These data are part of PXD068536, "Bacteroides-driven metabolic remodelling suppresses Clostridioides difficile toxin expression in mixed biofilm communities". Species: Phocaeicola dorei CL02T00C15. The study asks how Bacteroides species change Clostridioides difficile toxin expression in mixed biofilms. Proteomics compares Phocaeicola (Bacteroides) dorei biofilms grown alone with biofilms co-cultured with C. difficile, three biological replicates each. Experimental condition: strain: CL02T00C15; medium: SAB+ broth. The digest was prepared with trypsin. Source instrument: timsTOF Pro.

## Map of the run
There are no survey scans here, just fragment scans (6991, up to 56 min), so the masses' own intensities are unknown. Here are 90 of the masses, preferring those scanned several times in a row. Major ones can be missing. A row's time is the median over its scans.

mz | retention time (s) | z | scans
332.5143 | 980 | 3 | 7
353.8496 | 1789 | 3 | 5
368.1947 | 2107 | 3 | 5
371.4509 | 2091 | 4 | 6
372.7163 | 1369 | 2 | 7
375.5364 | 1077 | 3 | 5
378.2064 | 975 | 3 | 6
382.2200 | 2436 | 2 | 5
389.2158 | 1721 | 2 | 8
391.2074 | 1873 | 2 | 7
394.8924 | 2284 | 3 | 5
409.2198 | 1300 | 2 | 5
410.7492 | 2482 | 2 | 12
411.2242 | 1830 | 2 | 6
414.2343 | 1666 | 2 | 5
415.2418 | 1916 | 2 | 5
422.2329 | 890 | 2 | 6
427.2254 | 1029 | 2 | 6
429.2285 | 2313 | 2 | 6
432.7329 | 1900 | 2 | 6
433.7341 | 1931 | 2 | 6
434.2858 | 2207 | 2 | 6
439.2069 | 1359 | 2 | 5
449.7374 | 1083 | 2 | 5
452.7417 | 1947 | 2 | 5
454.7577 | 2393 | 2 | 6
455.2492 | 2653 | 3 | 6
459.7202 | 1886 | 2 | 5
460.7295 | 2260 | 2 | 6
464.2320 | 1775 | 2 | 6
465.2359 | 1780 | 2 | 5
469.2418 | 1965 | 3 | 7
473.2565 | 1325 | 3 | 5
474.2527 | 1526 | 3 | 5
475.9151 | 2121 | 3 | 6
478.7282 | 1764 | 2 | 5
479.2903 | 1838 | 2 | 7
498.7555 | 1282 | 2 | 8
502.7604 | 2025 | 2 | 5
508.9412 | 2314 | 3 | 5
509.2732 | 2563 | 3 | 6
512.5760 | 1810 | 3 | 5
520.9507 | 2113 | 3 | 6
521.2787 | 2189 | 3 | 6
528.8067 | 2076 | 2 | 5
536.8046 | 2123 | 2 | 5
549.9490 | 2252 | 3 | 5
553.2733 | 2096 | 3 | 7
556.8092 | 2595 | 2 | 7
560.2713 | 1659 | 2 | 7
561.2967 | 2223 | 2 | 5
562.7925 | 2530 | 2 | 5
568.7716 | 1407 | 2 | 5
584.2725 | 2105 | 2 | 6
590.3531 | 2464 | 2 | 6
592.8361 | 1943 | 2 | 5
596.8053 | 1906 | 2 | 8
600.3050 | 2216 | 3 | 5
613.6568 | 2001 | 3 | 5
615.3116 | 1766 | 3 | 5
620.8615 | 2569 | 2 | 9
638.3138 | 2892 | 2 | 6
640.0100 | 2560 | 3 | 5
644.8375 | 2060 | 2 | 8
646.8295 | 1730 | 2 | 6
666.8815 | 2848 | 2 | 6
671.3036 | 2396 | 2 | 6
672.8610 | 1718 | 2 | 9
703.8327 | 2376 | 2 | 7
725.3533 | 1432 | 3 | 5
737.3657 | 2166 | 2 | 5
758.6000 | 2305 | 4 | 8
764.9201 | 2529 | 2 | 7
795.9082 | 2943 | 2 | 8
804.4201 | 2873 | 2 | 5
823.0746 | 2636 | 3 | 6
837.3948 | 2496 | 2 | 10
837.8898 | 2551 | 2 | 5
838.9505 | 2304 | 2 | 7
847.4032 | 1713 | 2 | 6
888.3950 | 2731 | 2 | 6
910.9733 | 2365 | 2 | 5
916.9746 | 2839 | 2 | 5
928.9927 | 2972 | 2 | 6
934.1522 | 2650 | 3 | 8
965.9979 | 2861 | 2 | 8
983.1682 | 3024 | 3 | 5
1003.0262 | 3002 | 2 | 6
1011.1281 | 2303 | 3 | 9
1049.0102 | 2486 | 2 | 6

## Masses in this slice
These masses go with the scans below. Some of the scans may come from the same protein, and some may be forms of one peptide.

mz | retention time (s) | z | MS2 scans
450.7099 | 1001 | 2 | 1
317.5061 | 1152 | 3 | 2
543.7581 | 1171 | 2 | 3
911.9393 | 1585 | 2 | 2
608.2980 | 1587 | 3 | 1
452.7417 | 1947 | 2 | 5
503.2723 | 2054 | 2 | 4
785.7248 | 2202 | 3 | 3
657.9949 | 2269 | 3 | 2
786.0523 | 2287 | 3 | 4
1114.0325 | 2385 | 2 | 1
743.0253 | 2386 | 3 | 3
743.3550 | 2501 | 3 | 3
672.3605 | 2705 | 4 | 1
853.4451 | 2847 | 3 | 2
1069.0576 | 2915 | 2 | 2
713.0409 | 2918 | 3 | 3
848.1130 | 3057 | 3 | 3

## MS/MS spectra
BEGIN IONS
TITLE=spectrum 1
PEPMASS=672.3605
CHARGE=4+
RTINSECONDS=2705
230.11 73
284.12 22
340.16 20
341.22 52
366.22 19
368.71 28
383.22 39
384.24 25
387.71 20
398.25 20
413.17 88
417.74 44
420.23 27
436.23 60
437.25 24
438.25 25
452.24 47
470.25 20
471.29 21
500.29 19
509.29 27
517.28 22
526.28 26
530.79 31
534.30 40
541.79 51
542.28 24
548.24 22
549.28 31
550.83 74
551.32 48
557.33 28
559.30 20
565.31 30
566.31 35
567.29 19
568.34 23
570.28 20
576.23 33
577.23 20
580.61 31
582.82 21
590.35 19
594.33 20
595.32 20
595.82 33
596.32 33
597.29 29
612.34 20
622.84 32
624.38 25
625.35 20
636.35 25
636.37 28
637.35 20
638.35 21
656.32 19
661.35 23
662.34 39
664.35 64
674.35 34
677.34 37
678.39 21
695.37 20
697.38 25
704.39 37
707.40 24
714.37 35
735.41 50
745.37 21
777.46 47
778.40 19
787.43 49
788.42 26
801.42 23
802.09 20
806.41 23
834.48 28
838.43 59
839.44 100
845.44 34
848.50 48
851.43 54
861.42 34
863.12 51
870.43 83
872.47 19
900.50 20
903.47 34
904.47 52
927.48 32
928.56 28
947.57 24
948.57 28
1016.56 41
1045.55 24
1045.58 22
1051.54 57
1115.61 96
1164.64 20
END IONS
Rank 1: VAVQSLHVIPGEEYLSLM(+15.99)NTDVKK (confidence 99%)
From: Heme-binding protein (E1I98_05670, A0A4R4H8T5)
Labelled peaks: internal PGE (284.12) | b4 (398.25) | internal PGEE (413.17) | b8^2 (417.74) | internal SLHV (437.25) | y4-H2O (471.29) | y9^2 (526.28) | b11^2 (551.32) | internal PGEEY (576.23) | y15^3 (580.61) | y10^2 (582.82) | y5 (590.35) | y11^2 (664.35) | y6 (704.39) | b7 (735.41) | y7-CH4SO (787.43) | y21^3 (806.41) | b8 (834.48) | y15-CH4SO^2 (838.43) | y22^3 (839.44) | y7 (851.43) | y15-H2O^2 (861.42) | y23^3 (863.12) | y15^2 (870.43) | b9 (947.57) | b9 iso1 (948.57) | y9 (1051.54) | y10 (1164.64)

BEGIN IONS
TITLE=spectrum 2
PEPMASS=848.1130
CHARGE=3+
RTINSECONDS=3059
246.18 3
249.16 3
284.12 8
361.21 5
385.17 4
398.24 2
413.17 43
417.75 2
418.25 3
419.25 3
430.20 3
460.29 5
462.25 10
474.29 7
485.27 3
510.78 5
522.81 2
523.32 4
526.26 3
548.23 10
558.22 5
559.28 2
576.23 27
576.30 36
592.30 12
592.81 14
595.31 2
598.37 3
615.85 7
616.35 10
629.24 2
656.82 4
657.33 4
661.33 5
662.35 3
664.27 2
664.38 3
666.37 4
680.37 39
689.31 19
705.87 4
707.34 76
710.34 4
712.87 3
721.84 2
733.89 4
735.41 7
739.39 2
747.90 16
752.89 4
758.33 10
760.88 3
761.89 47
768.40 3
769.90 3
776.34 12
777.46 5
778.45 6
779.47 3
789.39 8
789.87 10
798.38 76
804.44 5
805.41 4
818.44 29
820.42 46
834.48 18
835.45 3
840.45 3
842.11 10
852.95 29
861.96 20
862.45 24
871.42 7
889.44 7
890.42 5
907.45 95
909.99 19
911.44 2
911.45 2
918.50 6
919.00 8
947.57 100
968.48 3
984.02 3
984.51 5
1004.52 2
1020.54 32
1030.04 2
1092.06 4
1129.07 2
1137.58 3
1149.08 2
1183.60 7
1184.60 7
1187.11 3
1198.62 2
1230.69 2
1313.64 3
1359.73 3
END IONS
Compared with scan 1, the neutral mass is about 144.10 Da lighter. The peaks in common include scan 1's b4, b7, b8, b8^2 and b9. Shifted by that mass, divided by the ion's charge: scan 1's y7 to 707.34 (y6 here), y9 to 907.45 (y8 here), y10 to 1020.54 (y9 here), y10^2 to 510.78 (y9^2 here), y11^2 to 592.30 (y10^2 here).
Rank 1: VAVQSLHVIPGEEYLSLMNTDVK (confidence 99%)
From: Heme-binding protein (E1I98_05670, A0A4R4H8T5)
Labelled peaks: y2 (246.18) | internal PGE (284.12) | y3 (361.21) | b4 (398.24) | internal PGEE (413.17) | b8^2 (417.75) | y4 (462.25) | b9^2 (474.29) | b5 (485.27) | y9^2 (510.78) | b10^2 (522.81) | y5-NH3 (559.28) | internal PGEEY (576.23) | y5 (576.30) | y10^2 (592.30) | y10^2 iso1 (592.81) | b12^2 (615.85) | y11^2 (656.82) | b13^2 (680.37) | internal PGEEYL (689.31) | y6 (707.34) | b7 (735.41) | b14-H2O^2 (752.89) | b14^2 (761.89) | y14-H2O^2 (789.39) | y14-NH3^2 (789.87) | y14^2 (798.38) | b15^2 (818.44) | y7 (820.42) | b8 (834.48) | precursor-H2O^3 (842.11) | b16-H2O^2 (852.95) | b16^2 (861.96) | b16^2 iso1 (862.45) | y8-H2O (889.44) | y8-NH3 (890.42) | y8 (907.45) | b17-NH3^2 (909.99) | b17^2 (918.50) | b17^2 iso1 (919.00) | b9 (947.57) | b18^2 (984.02) | b18^2 iso1 (984.51) | y9 (1020.54) | b21^2 (1149.08) | y10 (1183.60) | y10 iso1 (1184.60) | b22^2 (1198.62) | b12 (1230.69) | b13 (1359.73)

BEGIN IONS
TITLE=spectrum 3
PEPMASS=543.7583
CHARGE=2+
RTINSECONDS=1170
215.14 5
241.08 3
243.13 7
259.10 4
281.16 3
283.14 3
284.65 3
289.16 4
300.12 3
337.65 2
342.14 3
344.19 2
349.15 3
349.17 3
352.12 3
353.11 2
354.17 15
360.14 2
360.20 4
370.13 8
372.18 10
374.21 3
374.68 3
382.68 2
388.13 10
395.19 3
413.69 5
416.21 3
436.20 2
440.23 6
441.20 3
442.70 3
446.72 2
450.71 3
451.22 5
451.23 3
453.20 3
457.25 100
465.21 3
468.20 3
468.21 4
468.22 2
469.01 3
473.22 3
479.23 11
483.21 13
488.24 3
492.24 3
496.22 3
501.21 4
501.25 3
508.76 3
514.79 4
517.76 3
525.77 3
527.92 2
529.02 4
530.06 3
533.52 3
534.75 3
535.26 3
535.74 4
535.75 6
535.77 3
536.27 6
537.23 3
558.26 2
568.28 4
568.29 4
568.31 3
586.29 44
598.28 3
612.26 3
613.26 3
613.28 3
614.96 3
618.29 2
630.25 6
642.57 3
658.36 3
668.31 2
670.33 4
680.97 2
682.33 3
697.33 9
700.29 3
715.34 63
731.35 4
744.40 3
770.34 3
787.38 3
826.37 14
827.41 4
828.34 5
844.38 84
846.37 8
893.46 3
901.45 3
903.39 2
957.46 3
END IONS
Rank 1: EIEEEPANR (confidence 99%)
From: Heme-binding protein (E1I98_05670, A0A4R4H8T5)
Labelled peaks: a2 (215.14) | b2 (243.13) | internal PAN (283.14) | y2 (289.16) | y6-H2O^2 (349.17) | b3-H2O (354.17) | y3 (360.20) | b3 (372.18) | internal EEE (388.13) | y7-H2O^2 (413.69) | y4-NH3 (440.23) | y4 (457.25) | a4 (473.22) | y8^2 (479.23) | b4-H2O (483.21) | b4 (501.21) | precursor-H2O^2 (534.75) | y5-H2O (568.28) | y5 (586.29) | b5 (630.25) | y6-H2O (697.33) | y6 (715.34) | y7-H2O (826.37) | y7 (844.38) | y8 (957.46)

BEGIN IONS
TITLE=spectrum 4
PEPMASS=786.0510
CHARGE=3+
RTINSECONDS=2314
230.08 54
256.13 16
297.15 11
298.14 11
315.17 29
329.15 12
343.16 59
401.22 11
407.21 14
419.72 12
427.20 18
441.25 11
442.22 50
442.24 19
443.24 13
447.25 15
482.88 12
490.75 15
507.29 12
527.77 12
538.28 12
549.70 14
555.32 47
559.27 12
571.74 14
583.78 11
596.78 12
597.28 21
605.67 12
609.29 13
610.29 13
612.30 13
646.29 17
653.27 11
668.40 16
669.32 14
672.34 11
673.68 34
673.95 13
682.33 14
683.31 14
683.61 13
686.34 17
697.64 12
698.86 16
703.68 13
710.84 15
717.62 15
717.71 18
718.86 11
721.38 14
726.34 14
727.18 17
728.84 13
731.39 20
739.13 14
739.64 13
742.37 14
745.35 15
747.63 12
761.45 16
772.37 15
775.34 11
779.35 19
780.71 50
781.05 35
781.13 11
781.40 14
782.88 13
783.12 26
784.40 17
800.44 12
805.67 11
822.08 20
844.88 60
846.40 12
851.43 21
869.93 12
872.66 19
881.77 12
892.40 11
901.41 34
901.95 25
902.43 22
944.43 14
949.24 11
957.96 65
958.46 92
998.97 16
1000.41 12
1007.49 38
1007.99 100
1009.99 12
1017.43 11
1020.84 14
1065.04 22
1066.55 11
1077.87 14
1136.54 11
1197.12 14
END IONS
Rank 1: N(+0.98)NIVLLMGHGNPDENYNANKK (confidence 70%); or NN(+0.98)IVLLMGHGNPDENYNANKK (confidence 25%)
Same sequence; the site is what is uncertain.
From: Heme-binding protein (E1I98_05670, A0A4R4H8T5)
Labelled peaks for the leading candidate: b2 (230.08) | a3 (315.17) | b3 (343.16) | b4 (442.22) | y8^2 (490.75) | b5-NH3 (538.28) | b5 (555.32) | y10^2 (596.78) | b6 (668.40) | y12^2 (682.33) | y14^2 (779.35) | y15^2 (844.88) | y7 (851.43) | y16-H2O^2 (892.40) | y16^2 (901.41) | y17^2 (957.96) | y17^2 iso1 (958.46) | y18-NH3^2 (998.97) | y18^2 (1007.49)

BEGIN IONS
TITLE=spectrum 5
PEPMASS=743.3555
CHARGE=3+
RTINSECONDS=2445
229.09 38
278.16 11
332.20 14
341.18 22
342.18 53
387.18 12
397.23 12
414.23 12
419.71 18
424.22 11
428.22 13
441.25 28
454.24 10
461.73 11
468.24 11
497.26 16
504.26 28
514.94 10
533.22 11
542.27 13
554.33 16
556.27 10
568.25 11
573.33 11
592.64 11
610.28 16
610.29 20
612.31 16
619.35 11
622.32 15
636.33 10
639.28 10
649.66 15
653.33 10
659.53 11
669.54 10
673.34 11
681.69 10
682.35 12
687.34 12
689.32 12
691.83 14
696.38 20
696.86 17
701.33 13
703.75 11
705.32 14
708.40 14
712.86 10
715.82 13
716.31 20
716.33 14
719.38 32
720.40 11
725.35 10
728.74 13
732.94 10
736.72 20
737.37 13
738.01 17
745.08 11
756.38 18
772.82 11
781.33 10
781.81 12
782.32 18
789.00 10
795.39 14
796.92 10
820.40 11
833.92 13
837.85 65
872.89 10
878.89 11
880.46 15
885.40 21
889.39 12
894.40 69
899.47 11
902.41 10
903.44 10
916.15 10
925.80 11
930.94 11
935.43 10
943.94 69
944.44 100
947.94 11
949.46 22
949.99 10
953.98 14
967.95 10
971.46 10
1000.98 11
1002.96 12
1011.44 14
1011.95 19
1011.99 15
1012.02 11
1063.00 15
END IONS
Rank 1: NNIVLLMGHGNPDENYN(+0.98)ANK (confidence 50%); or NNIVLLMGHGNPDENYNAN(+0.98)K (confidence 25%); or NNIVLLMGHGNPDEN(+0.98)YNANK (confidence 5%)
Same sequence; the site is what is uncertain.
From: Heme-binding protein (E1I98_05670, A0A4R4H8T5), if the peptide is right
Labelled peaks for the leading candidate: b2 (229.09) | y3 (332.20) | b3 (342.18) | b4-NH3 (424.22) | b4 (441.25) | y9^2 (533.22) | b5 (554.33) | y5 (610.29) | b12-NH3^2 (622.32) | y14-NH3^2 (772.82) | y14^2 (781.33) | y15^2 (837.85) | y16-H2O^2 (885.40) | y16^2 (894.40) | y17-NH3^2 (935.43) | y17^2 (943.94) | y17^2 iso1 (944.44)

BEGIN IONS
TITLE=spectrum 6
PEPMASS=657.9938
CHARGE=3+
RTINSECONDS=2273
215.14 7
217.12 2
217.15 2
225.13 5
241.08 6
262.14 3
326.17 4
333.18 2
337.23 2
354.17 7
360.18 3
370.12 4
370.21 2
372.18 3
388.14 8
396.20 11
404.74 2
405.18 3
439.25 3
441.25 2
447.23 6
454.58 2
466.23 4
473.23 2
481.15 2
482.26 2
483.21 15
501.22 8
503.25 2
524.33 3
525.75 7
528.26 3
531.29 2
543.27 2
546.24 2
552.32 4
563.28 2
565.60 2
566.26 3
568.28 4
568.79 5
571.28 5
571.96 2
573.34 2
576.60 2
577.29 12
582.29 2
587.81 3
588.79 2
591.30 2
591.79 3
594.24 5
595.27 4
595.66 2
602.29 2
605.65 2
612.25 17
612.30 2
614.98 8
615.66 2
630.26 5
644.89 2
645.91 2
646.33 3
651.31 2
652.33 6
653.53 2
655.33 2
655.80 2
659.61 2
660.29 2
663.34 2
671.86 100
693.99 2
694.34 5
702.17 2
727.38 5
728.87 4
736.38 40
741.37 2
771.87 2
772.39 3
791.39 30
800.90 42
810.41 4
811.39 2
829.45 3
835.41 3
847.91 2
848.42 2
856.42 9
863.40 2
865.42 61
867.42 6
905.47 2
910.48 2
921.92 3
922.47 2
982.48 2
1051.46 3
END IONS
Compared with scan 3, this peptide measures about 885.46 Da heavier. Recurring here: scan 3's b3, b4 and b5.
Rank 1: EIEEEPANRIPVEGFDK (confidence 99%)
From: Heme-binding protein (E1I98_05670, A0A4R4H8T5)
Labelled peaks: a2 (215.14) | b2-H2O (225.13) | y2 (262.14) | internal PVE (326.17) | b3-H2O (354.17) | internal EEE-H2O (370.12) | b3 (372.18) | internal EEE (388.14) | y7^2 (396.20) | y4 (466.23) | b4-H2O (483.21) | b4 (501.22) | b9-H2O^2 (525.75) | internal PANRI (552.32) | b10-H2O^2 (582.29) | y10^2 (587.81) | b10^2 (591.30) | y5 (595.27) | b5-H2O (612.25) | b5 (630.26) | precursor-NH3^3 (652.33) | y12-NH3^2 (663.34) | y12^2 (671.86) | y6 (694.34) | y13-H2O^2 (727.38) | y13^2 (736.38) | y7 (791.39) | y14^2 (800.90) | y15-H2O^2 (856.42) | y15^2 (865.42) | b9-NH3 (1051.46)

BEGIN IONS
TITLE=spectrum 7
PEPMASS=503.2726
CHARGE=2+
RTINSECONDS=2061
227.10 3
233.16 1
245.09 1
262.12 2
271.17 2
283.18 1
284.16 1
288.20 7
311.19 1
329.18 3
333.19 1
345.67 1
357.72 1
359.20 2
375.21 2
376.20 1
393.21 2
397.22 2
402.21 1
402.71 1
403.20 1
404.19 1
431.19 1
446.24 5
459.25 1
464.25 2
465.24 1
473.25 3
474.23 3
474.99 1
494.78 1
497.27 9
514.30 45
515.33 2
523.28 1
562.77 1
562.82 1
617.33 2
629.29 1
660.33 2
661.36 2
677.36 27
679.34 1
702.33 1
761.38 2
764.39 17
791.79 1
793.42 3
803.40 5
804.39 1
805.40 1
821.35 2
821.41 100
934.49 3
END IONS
Rank 1: ALGSYPEIR (confidence 99%)
From: Heme-binding protein (E1I98_05670, A0A4R4H8T5)
Labelled peaks: internal PE (227.10) | y2-NH3 (271.17) | y2 (288.20) | b4 (329.18) | y7-H2O^2 (402.21) | y7-H2O^2 iso1 (402.71) | b5-H2O (474.23) | y4-NH3 (497.27) | y4 (514.30) | y5-NH3 (660.33) | y5 (677.36) | y6 (764.39) | y7-H2O (803.40) | y7-NH3 (804.39) | y7 (821.41)

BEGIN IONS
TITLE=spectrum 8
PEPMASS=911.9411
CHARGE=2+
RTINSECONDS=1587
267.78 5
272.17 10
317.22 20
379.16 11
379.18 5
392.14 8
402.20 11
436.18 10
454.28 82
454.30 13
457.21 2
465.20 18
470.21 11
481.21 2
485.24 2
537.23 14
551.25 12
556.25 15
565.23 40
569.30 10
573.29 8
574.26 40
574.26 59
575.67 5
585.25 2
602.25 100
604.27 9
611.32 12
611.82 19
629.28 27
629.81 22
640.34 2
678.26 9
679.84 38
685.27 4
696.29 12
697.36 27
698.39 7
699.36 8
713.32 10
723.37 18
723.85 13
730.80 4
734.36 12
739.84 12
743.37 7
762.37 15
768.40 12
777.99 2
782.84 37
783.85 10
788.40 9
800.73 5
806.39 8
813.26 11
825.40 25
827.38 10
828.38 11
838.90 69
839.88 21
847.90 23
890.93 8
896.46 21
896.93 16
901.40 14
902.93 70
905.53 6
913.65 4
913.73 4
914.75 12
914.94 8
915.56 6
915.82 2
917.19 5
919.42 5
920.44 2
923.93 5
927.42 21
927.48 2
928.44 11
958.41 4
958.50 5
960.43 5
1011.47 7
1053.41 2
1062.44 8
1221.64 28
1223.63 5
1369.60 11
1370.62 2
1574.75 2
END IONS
Rank 1: TFESHPIDQAGADHGIK (confidence 99%)
From: Heme-binding protein (E1I98_05670, A0A4R4H8T5)
Labelled peaks: y3 (317.22) | y4 (454.28) | b4 (465.20) | y5 (569.30) | a5 (574.26) | b5 (602.25) | y12^2 (611.32) | y6 (640.34) | y13^2 (679.84) | y7 (697.36) | y14^2 (723.37) | y8 (768.40) | b16^2 (838.90) | y9 (896.46) | precursor-H2O^2 (902.93) | b8 (927.42) | y10 (1011.47) | y12 (1221.64) | b13 (1369.60) | y15 (1574.75)

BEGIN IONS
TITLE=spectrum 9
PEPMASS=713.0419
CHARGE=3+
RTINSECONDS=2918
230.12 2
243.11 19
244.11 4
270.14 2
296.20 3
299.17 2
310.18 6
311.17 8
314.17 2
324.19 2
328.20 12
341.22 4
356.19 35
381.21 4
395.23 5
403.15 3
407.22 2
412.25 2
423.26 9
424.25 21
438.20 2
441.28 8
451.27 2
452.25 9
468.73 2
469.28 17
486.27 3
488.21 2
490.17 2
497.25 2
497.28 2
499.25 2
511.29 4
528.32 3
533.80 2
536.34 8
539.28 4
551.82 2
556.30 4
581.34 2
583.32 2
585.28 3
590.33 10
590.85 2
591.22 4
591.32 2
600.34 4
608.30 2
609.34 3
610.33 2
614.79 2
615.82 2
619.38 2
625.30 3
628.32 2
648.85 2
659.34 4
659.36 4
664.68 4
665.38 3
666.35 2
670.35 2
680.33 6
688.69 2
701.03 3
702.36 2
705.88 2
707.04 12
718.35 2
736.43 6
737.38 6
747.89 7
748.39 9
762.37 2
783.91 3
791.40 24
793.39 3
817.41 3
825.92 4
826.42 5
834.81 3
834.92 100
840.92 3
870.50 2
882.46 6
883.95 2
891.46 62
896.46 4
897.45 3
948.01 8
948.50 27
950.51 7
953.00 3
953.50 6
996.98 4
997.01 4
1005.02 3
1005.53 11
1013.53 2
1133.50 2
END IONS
Rank 1: GANLLSSAEDTKDVAEILYK (confidence 99%)
From: Heme-binding protein (E1I98_05670, A0A4R4H8T5)
Labelled peaks: b3 (243.11) | internal ANL (299.17) | y2 (310.18) | internal AEI (314.17) | y5-H2O^2 (324.19) | a4 (328.20) | internal NLL (341.22) | b4 (356.19) | y3 (423.26) | a5 (441.28) | b5-H2O (451.27) | b5-NH3 (452.25) | b5 (469.28) | y4 (536.34) | b6-NH3 (539.28) | b6 (556.30) | y10^2 (590.33) | y5 (665.38) | y18^3 (670.35) | precursor-H2O^3 (707.04) | y6 (736.43) | y13^2 (747.89) | y13^2 iso1 (748.39) | y14^2 (791.40) | y15-H2O^2 (825.92) | y15-H2O^2 iso1 (826.42) | y15^2 (834.92) | y16-H2O^2 (882.46) | y16^2 (891.46) | y17^2 (948.01) | y8 (950.51) | y18^2 (1005.02)

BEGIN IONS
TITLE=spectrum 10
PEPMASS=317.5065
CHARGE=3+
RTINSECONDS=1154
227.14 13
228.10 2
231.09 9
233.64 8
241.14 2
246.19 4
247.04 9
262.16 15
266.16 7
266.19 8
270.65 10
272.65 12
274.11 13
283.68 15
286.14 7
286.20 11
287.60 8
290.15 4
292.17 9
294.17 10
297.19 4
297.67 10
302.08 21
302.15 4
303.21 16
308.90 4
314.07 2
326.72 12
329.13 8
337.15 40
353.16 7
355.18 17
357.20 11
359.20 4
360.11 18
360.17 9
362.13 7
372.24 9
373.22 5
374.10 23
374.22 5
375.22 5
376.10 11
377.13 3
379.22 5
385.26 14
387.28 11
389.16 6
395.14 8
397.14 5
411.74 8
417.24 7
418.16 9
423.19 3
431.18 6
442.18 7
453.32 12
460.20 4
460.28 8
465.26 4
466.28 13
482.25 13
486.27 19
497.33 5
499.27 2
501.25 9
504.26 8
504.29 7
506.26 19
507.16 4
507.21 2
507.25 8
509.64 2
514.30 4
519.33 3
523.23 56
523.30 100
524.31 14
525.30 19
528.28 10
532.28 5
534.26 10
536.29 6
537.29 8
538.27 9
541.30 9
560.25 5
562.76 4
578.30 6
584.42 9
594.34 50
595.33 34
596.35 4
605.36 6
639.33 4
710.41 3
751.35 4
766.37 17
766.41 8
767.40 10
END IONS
Rank 1: AIGDAGYKR (confidence 99%)
From: Heme-binding protein (E1I98_05670, A0A4R4H8T5)
Labelled peaks: y3^2 (233.64) | y4^2 (262.16) | internal IGD (286.14) | y5^2 (297.67) | y2 (303.21) | y6^2 (355.18) | y3 (466.28) | y4 (523.30) | y5 (594.34) | y7 (766.37)

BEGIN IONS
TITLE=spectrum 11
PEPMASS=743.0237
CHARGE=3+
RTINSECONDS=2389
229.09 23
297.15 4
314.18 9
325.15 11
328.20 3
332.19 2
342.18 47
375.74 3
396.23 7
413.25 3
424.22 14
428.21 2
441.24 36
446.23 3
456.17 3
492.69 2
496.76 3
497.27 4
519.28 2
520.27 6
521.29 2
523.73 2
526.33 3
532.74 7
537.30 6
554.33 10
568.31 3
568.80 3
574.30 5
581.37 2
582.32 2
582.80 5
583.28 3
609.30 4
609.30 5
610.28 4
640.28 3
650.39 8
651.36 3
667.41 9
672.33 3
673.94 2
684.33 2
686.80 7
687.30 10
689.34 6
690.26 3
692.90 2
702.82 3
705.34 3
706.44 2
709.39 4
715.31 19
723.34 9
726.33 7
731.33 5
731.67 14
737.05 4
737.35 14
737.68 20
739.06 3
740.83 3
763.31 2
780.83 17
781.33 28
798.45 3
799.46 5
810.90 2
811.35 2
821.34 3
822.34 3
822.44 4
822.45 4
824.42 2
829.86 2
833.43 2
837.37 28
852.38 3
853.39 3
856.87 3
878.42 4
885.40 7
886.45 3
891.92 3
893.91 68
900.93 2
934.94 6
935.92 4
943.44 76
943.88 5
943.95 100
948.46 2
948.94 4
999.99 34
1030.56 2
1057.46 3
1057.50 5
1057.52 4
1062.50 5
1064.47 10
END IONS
Rank 1: NNIVLLMGHGNPDENYNANK (confidence 99%)
From: Heme-binding protein (E1I98_05670, A0A4R4H8T5)
Labelled peaks: b2 (229.09) | a3 (314.18) | b3-NH3 (325.15) | y3 (332.19) | b3 (342.18) | a4 (413.25) | b4-NH3 (424.22) | b4 (441.24) | y4 (446.23) | internal NPDE (456.17) | y9-H2O^2 (523.73) | a5 (526.33) | y9^2 (532.74) | b5-NH3 (537.30) | b5 (554.33) | y5 (609.30) | b6-NH3 (650.39) | b6 (667.41) | y12^2 (686.80) | y12^2 iso1 (687.30) | y13^2 (715.31) | y6 (723.34) | precursor-NH3^3 (737.35) | precursor-NH3^3 iso1 (737.68) | y14^2 (780.83) | y14^2 iso1 (781.33) | b7 (798.45) | y15^2 (837.37) | y7 (852.38) | y16-NH3^2 (885.40) | y16^2 (893.91) | y17-NH3^2 (934.94) | y17^2 (943.44) | y17^2 iso1 (943.95) | y18^2 (999.99) | y9 (1064.47)

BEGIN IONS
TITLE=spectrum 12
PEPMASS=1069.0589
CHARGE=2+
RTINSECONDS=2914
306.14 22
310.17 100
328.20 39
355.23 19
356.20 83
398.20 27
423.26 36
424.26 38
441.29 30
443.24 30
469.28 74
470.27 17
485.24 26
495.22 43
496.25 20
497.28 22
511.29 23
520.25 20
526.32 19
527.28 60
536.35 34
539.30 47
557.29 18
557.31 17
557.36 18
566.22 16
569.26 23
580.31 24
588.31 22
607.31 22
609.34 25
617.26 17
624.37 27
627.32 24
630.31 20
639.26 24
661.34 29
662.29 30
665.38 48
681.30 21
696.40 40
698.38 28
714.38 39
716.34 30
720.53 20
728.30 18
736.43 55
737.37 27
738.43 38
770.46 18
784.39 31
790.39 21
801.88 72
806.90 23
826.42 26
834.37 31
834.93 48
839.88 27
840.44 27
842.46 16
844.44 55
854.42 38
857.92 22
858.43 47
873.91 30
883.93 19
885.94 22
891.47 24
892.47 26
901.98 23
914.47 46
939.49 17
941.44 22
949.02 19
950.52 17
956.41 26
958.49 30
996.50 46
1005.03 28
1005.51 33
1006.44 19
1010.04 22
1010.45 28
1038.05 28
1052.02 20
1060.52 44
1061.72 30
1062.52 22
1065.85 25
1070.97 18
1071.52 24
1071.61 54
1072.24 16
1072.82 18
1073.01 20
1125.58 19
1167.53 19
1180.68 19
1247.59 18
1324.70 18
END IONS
Same neutral mass as scan 9, at another charge and at about the same time. The peaks in common include scan 9's y3, y4, y5, y6, y8, y15^2, y16^2 and y18^2.
Rank 1: GANLLSSAEDTKDVAEILYK (confidence 99%)
From: Heme-binding protein (E1I98_05670, A0A4R4H8T5)
Labelled peaks: y2 (310.17) | y3 (423.26) | b5 (469.28) | y4 (536.35) | y5 (665.38) | b8 (714.38) | y6 (736.43) | y15-NH3^2 (826.42) | y15^2 (834.93) | b17^2 (857.92) | y16^2 (891.47) | b18^2 (914.47) | y17-NH3^2 (939.49) | y8 (950.52) | y18-NH3^2 (996.50) | y18^2 (1005.03) | precursor-NH3^2 (1060.52)

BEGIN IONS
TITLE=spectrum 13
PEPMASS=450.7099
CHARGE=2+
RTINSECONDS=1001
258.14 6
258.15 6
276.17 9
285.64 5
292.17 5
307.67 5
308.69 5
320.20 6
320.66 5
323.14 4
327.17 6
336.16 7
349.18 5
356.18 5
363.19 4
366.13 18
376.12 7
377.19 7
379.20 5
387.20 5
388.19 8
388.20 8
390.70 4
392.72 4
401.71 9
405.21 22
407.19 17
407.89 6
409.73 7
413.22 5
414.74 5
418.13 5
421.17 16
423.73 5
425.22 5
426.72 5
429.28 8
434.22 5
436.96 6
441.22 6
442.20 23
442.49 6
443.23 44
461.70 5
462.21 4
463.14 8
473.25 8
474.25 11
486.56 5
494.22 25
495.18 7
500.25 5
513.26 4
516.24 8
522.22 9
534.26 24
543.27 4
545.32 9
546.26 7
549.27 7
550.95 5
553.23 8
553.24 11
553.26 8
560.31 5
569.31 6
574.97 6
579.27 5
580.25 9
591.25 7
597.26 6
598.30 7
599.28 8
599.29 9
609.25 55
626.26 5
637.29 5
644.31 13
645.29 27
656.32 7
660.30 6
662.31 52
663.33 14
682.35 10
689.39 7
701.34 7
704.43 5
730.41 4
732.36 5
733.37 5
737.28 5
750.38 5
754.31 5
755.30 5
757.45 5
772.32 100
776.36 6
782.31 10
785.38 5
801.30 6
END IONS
Rank 1: KYSDMEK (confidence 98%)
From: Heme-binding protein (E1I98_05670, A0A4R4H8T5)
Labelled peaks: b2 (292.17) | internal YSD (366.13) | internal DME (376.12) | b3 (379.20) | y3 (407.19) | precursor-NH3^2 (442.20) | b4 (494.22) | y4 (522.22) | y5-H2O (591.25) | y5 (609.25) | b6-NH3 (737.28) | b6 (754.31) | y6-NH3 (755.30) | y6 (772.32)

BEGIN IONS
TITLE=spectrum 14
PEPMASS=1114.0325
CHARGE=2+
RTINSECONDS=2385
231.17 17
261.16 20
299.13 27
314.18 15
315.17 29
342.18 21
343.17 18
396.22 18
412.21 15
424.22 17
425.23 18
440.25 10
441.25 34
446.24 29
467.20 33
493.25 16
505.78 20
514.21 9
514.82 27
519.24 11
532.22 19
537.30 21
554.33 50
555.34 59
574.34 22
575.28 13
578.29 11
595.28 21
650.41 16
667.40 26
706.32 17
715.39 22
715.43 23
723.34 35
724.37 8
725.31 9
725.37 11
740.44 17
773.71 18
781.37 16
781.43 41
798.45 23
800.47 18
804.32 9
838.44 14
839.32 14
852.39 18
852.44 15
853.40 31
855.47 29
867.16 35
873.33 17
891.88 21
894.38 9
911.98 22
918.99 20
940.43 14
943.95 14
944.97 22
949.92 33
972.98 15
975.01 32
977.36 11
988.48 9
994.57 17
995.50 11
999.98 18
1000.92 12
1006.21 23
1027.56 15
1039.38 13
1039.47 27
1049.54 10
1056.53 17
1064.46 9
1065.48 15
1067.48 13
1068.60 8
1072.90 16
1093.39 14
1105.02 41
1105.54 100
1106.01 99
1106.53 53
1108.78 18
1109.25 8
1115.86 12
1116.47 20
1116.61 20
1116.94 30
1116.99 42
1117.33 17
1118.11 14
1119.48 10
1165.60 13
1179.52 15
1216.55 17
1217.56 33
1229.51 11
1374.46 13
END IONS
The same neutral mass as scan 11, at another charge and at about the same time. The peaks in common include scan 11's b5, b6, b7, y4, y6, y7, y9 and y18^2.
Rank 1: NNIVLLMGHGNPDENYNANK (confidence 99%)
From: Heme-binding protein (E1I98_05670, A0A4R4H8T5)
Labelled peaks: y2 (261.16) | a3 (314.18) | y3-NH3 (315.17) | b3 (342.18) | b4-NH3 (424.22) | b4 (441.25) | y4 (446.24) | b5-NH3 (537.30) | b5 (554.33) | b6 (667.40) | y6-NH3 (706.32) | y6 (723.34) | b7-NH3 (781.43) | b7 (798.45) | b8-NH3 (838.44) | y7 (852.39) | b8 (855.47) | y18^2 (999.98) | b10 (1049.54) | y9 (1064.46) | precursor-H2O^2 (1105.02) | precursor-NH3^2 (1105.54)

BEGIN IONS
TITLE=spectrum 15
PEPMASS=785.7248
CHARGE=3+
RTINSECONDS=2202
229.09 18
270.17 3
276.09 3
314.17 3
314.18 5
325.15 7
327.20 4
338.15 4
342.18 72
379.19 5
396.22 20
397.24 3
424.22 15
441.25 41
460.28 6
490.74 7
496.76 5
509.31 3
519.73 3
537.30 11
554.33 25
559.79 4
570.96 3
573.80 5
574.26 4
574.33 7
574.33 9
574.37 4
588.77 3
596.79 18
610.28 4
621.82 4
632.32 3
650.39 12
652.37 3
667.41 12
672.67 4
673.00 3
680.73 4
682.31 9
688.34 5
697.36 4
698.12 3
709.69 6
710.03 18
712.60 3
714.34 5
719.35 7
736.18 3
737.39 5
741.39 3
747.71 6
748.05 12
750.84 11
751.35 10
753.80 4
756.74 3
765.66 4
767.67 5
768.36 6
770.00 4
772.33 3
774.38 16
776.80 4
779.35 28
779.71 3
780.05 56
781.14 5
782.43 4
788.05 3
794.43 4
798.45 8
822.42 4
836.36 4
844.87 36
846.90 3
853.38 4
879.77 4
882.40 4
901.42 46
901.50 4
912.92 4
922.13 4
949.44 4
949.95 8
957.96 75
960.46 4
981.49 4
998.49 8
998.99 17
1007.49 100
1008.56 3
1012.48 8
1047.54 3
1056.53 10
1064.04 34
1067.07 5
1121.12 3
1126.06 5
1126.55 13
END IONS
Relative to scan 14, this peptide measures about 128.10 Da heavier. Shared peaks include scan 14's b3, b4, b5, b6 and b7. Moved by the same mass, divided by the ion's charge: that scan's y4 to 574.33 (y5 here), y18^2 to 1064.04 (y19^2 here).
Rank 1: NNIVLLMGHGNPDENYNANKK (confidence 99%)
From: Heme-binding protein (E1I98_05670, A0A4R4H8T5)
Labelled peaks: b2 (229.09) | a3 (314.18) | b3-NH3 (325.15) | internal NIV (327.20) | b3 (342.18) | b4-NH3 (424.22) | b4 (441.25) | y4 (460.28) | y8^2 (490.74) | b5-NH3 (537.30) | b5 (554.33) | y5 (574.33) | y10^2 (596.79) | b12-H2O^2 (621.82) | b6-NH3 (650.39) | b6 (667.41) | y12^2 (682.31) | b13^2 (688.34) | y19^3 (709.69) | y6 (737.39) | y20^3 (747.71) | y20^3 iso1 (748.05) | y13^2 (750.84) | y14^2 (779.35) | precursor-H2O^3 (779.71) | precursor-NH3^3 (780.05) | b7 (798.45) | y15-NH3^2 (836.36) | y15^2 (844.87) | b16-H2O^2 (882.40) | y16^2 (901.42) | y17-NH3^2 (949.44) | y17^2 (957.96) | y18-H2O^2 (998.49) | y18-NH3^2 (998.99) | y18^2 (1007.49) | y19^2 (1064.04)

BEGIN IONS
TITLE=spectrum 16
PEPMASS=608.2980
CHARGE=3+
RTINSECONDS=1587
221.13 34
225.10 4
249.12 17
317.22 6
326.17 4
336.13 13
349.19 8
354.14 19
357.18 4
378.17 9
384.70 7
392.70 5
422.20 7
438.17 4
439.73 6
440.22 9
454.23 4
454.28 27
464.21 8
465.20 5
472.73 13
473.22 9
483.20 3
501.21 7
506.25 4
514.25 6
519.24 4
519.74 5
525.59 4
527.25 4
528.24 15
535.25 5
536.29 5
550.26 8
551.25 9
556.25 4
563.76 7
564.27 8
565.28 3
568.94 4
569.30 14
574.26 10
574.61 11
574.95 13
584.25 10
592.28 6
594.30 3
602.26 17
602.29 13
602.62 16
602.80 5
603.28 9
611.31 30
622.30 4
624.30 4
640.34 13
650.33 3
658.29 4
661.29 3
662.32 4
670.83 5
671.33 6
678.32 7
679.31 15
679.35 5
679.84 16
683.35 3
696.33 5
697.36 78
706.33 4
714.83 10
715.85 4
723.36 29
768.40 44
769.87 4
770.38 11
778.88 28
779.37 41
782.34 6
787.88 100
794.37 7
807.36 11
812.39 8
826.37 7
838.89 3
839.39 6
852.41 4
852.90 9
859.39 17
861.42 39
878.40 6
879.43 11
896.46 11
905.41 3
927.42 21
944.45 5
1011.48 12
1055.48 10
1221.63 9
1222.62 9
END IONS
The same neutral mass as scan 8, in a different charge state and at about the same time. Shared peaks include scan 8's y7, y8, y9, y10, y12, y12^2, y13^2 and y14^2.
Rank 1: TFESHPIDQAGADHGIK (confidence 99%)
From: Heme-binding protein (E1I98_05670, A0A4R4H8T5)
Labelled peaks: a2 (221.13) | internal SH (225.10) | b2 (249.12) | y3 (317.22) | internal PID (326.17) | internal ESH-H2O (336.13) | y7^2 (349.19) | internal ESH (354.14) | internal IDQ (357.18) | b3 (378.17) | y8^2 (384.70) | y9-H2O^2 (439.73) | y9-NH3^2 (440.22) | internal PIDQ (454.23) | y4 (454.28) | b8^2 (464.21) | b4 (465.20) | internal FESH (501.21) | y10^2 (506.25) | b9-H2O^2 (519.24) | b9-H2O^2 iso1 (519.74) | y15^3 (525.59) | b9^2 (528.24) | b10^2 (563.76) | b10^2 iso1 (564.27) | y5 (569.30) | a5 (574.26) | y16^3 (574.61) | y16^3 iso1 (574.95) | b5-H2O (584.25) | b11^2 (592.28) | b5 (602.26) | precursor-H2O^3 (602.29) | precursor-NH3^3 (602.62) | y12-NH3^2 (602.80) | y12^2 (611.31) | y6 (640.34) | y13-H2O^2 (670.83) | y13-NH3^2 (671.33) | y7-H2O (679.35) | y13^2 (679.84) | y7 (697.36) | y14^2 (723.36) | y8 (768.40) | y15-H2O^2 (778.88) | y15-NH3^2 (779.37) | b15^2 (782.34) | y15^2 (787.88) | b7 (812.39) | b16^2 (838.89) | b16^2 iso1 (839.39) | y16-H2O^2 (852.41) | y16-NH3^2 (852.90) | y16^2 (861.42) | y9-NH3 (879.43) | y9 (896.46) | b8 (927.42) | y10 (1011.48) | b9 (1055.48) | y12 (1221.63) | y12 iso1 (1222.62)

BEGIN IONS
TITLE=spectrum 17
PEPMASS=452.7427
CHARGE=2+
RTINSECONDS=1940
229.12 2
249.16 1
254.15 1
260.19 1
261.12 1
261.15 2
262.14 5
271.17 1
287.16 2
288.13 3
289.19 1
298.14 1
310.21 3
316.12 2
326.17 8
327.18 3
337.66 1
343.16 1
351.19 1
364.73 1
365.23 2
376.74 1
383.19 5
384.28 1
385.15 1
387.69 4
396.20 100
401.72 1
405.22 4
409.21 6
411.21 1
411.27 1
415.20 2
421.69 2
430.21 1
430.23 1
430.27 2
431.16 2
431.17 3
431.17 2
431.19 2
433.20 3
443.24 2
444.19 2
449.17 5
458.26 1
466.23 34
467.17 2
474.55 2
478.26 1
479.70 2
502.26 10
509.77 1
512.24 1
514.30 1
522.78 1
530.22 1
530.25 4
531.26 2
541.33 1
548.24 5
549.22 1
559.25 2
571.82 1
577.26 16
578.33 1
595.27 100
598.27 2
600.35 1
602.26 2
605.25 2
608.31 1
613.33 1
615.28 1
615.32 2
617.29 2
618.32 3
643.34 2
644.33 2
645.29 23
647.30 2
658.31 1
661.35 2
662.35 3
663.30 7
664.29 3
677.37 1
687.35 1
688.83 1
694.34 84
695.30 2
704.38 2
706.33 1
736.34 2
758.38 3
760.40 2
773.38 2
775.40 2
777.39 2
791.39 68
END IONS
Relative to scan 6, the neutral mass is about 1067.49 Da lighter. Shared peaks include scan 6's y4, y5, y6, y7 and y7^2.
Rank 1: IPVEGFDK (confidence 99%)
From: Heme-binding protein (E1I98_05670, A0A4R4H8T5)
Labelled peaks: internal VE (229.12) | y5^2 (298.14) | b3 (310.21) | internal PVE (326.17) | internal PVEG (383.19) | y7^2 (396.20) | y3 (409.21) | internal EGFD (449.17) | y4 (466.23) | b5-H2O (478.26) | y5-H2O (577.26) | y5 (595.27) | b6 (643.34) | internal PVEGFD (645.29) | y6 (694.34) | b7 (758.38) | y7-H2O (773.38) | y7 (791.39)

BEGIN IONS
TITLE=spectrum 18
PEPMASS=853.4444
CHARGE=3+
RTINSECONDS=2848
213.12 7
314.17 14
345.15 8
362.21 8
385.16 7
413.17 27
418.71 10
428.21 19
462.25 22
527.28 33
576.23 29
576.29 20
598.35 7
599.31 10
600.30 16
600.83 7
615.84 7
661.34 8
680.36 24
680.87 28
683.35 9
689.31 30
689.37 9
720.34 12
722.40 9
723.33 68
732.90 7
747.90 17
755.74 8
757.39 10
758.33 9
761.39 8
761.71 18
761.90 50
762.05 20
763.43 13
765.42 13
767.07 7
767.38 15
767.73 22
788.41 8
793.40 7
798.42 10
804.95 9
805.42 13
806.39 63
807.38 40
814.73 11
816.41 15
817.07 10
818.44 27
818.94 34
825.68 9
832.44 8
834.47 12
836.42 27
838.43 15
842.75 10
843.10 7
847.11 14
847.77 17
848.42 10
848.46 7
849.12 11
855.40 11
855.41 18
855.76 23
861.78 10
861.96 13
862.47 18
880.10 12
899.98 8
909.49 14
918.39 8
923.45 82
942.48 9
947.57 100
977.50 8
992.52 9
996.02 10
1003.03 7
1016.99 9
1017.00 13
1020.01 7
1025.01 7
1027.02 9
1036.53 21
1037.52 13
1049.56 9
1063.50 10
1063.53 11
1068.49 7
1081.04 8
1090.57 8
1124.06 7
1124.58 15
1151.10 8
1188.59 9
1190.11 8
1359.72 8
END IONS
Against scan 2, the neutral mass is about 15.99 Da heavier. Recurring here: scan 2's b12^2, b13, b13^2, b14^2, b15^2, b16^2, y4 and y5. Shifted by that mass, divided by the ion's charge: that scan's y6 to 723.33, y7 to 836.42, y8 to 923.45, y9 to 1036.53, y10^2 to 600.30.
Rank 1: VAVQSLHVIPGEEYLSLM(+15.99)NTDVK (confidence 99%)
From: Heme-binding protein (E1I98_05670, A0A4R4H8T5)
Labelled peaks: internal PGEE (413.17) | y7^2 (418.71) | y4 (462.25) | internal PGEEY (576.23) | y5 (576.29) | b6 (598.35) | y10^2 (600.30) | b12^2 (615.84) | b13^2 (680.36) | b13^2 iso1 (680.87) | internal PGEEYL (689.31) | y12-H2O^2 (720.34) | y6 (723.33) | b14^2 (761.90) | y14^2 (806.39) | b15^2 (818.44) | b15^2 iso1 (818.94) | b8 (834.47) | y7 (836.42) | precursor-NH3^3 (847.77) | b16^2 (861.96) | b16^2 iso1 (862.47) | b17-H2O^2 (909.49) | y8 (923.45) | b9 (947.57) | y9 (1036.53) | y18^2 (1037.52) | y19^2 (1081.04) | b20-H2O^2 (1090.57) | b13 (1359.72)

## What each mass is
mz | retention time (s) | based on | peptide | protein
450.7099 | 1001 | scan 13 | KYSDMEK | Heme-binding protein (A0A4R4H8T5)
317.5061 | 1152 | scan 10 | AIGDAGYKR | Heme-binding protein (A0A4R4H8T5)
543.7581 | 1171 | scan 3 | EIEEEPANR | Heme-binding protein (A0A4R4H8T5)
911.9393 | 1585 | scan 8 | TFESHPIDQAGADHGIK | Heme-binding protein (A0A4R4H8T5)
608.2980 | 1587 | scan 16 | TFESHPIDQAGADHGIK | Heme-binding protein (A0A4R4H8T5)
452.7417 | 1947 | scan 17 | IPVEGFDK | Heme-binding protein (A0A4R4H8T5)
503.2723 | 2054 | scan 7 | ALGSYPEIR | Heme-binding protein (A0A4R4H8T5)
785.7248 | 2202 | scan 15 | NNIVLLMGHGNPDENYNANKK | Heme-binding protein (A0A4R4H8T5)
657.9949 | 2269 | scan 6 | EIEEEPANRIPVEGFDK | Heme-binding protein (A0A4R4H8T5)
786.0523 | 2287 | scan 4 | N(+0.98)NIVLLMGHGNPDENYNANKK (site uncertain) | Heme-binding protein (A0A4R4H8T5)
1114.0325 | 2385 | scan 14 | NNIVLLMGHGNPDENYNANK | Heme-binding protein (A0A4R4H8T5)
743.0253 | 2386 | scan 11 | NNIVLLMGHGNPDENYNANK | Heme-binding protein (A0A4R4H8T5)
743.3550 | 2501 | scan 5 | NNIVLLMGHGNPDENYN(+0.98)ANK (only a guess) | Heme-binding protein (A0A4R4H8T5), if the peptide is right
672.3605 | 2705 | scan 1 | VAVQSLHVIPGEEYLSLM(+15.99)NTDVKK | Heme-binding protein (A0A4R4H8T5)
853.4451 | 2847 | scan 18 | VAVQSLHVIPGEEYLSLM(+15.99)NTDVK | Heme-binding protein (A0A4R4H8T5)
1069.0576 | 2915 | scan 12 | GANLLSSAEDTKDVAEILYK | Heme-binding protein (A0A4R4H8T5)
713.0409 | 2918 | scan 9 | GANLLSSAEDTKDVAEILYK | Heme-binding protein (A0A4R4H8T5)
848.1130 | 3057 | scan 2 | VAVQSLHVIPGEEYLSLMNTDVK | Heme-binding protein (A0A4R4H8T5)

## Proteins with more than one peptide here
- Scans 1, 2, 3, 4, 6, 7, 8, 9, 10, 11, 12, 13, 14, 15, 16, 17 and 18: 12 peptides of Heme-binding protein (E1I98_05670, A0A4R4H8T5). These scans cover residues 113-145, 160-179, 189-215, 242-258, 340-356 and 363-371 of its 398 residues. Scan 5 may belong here too.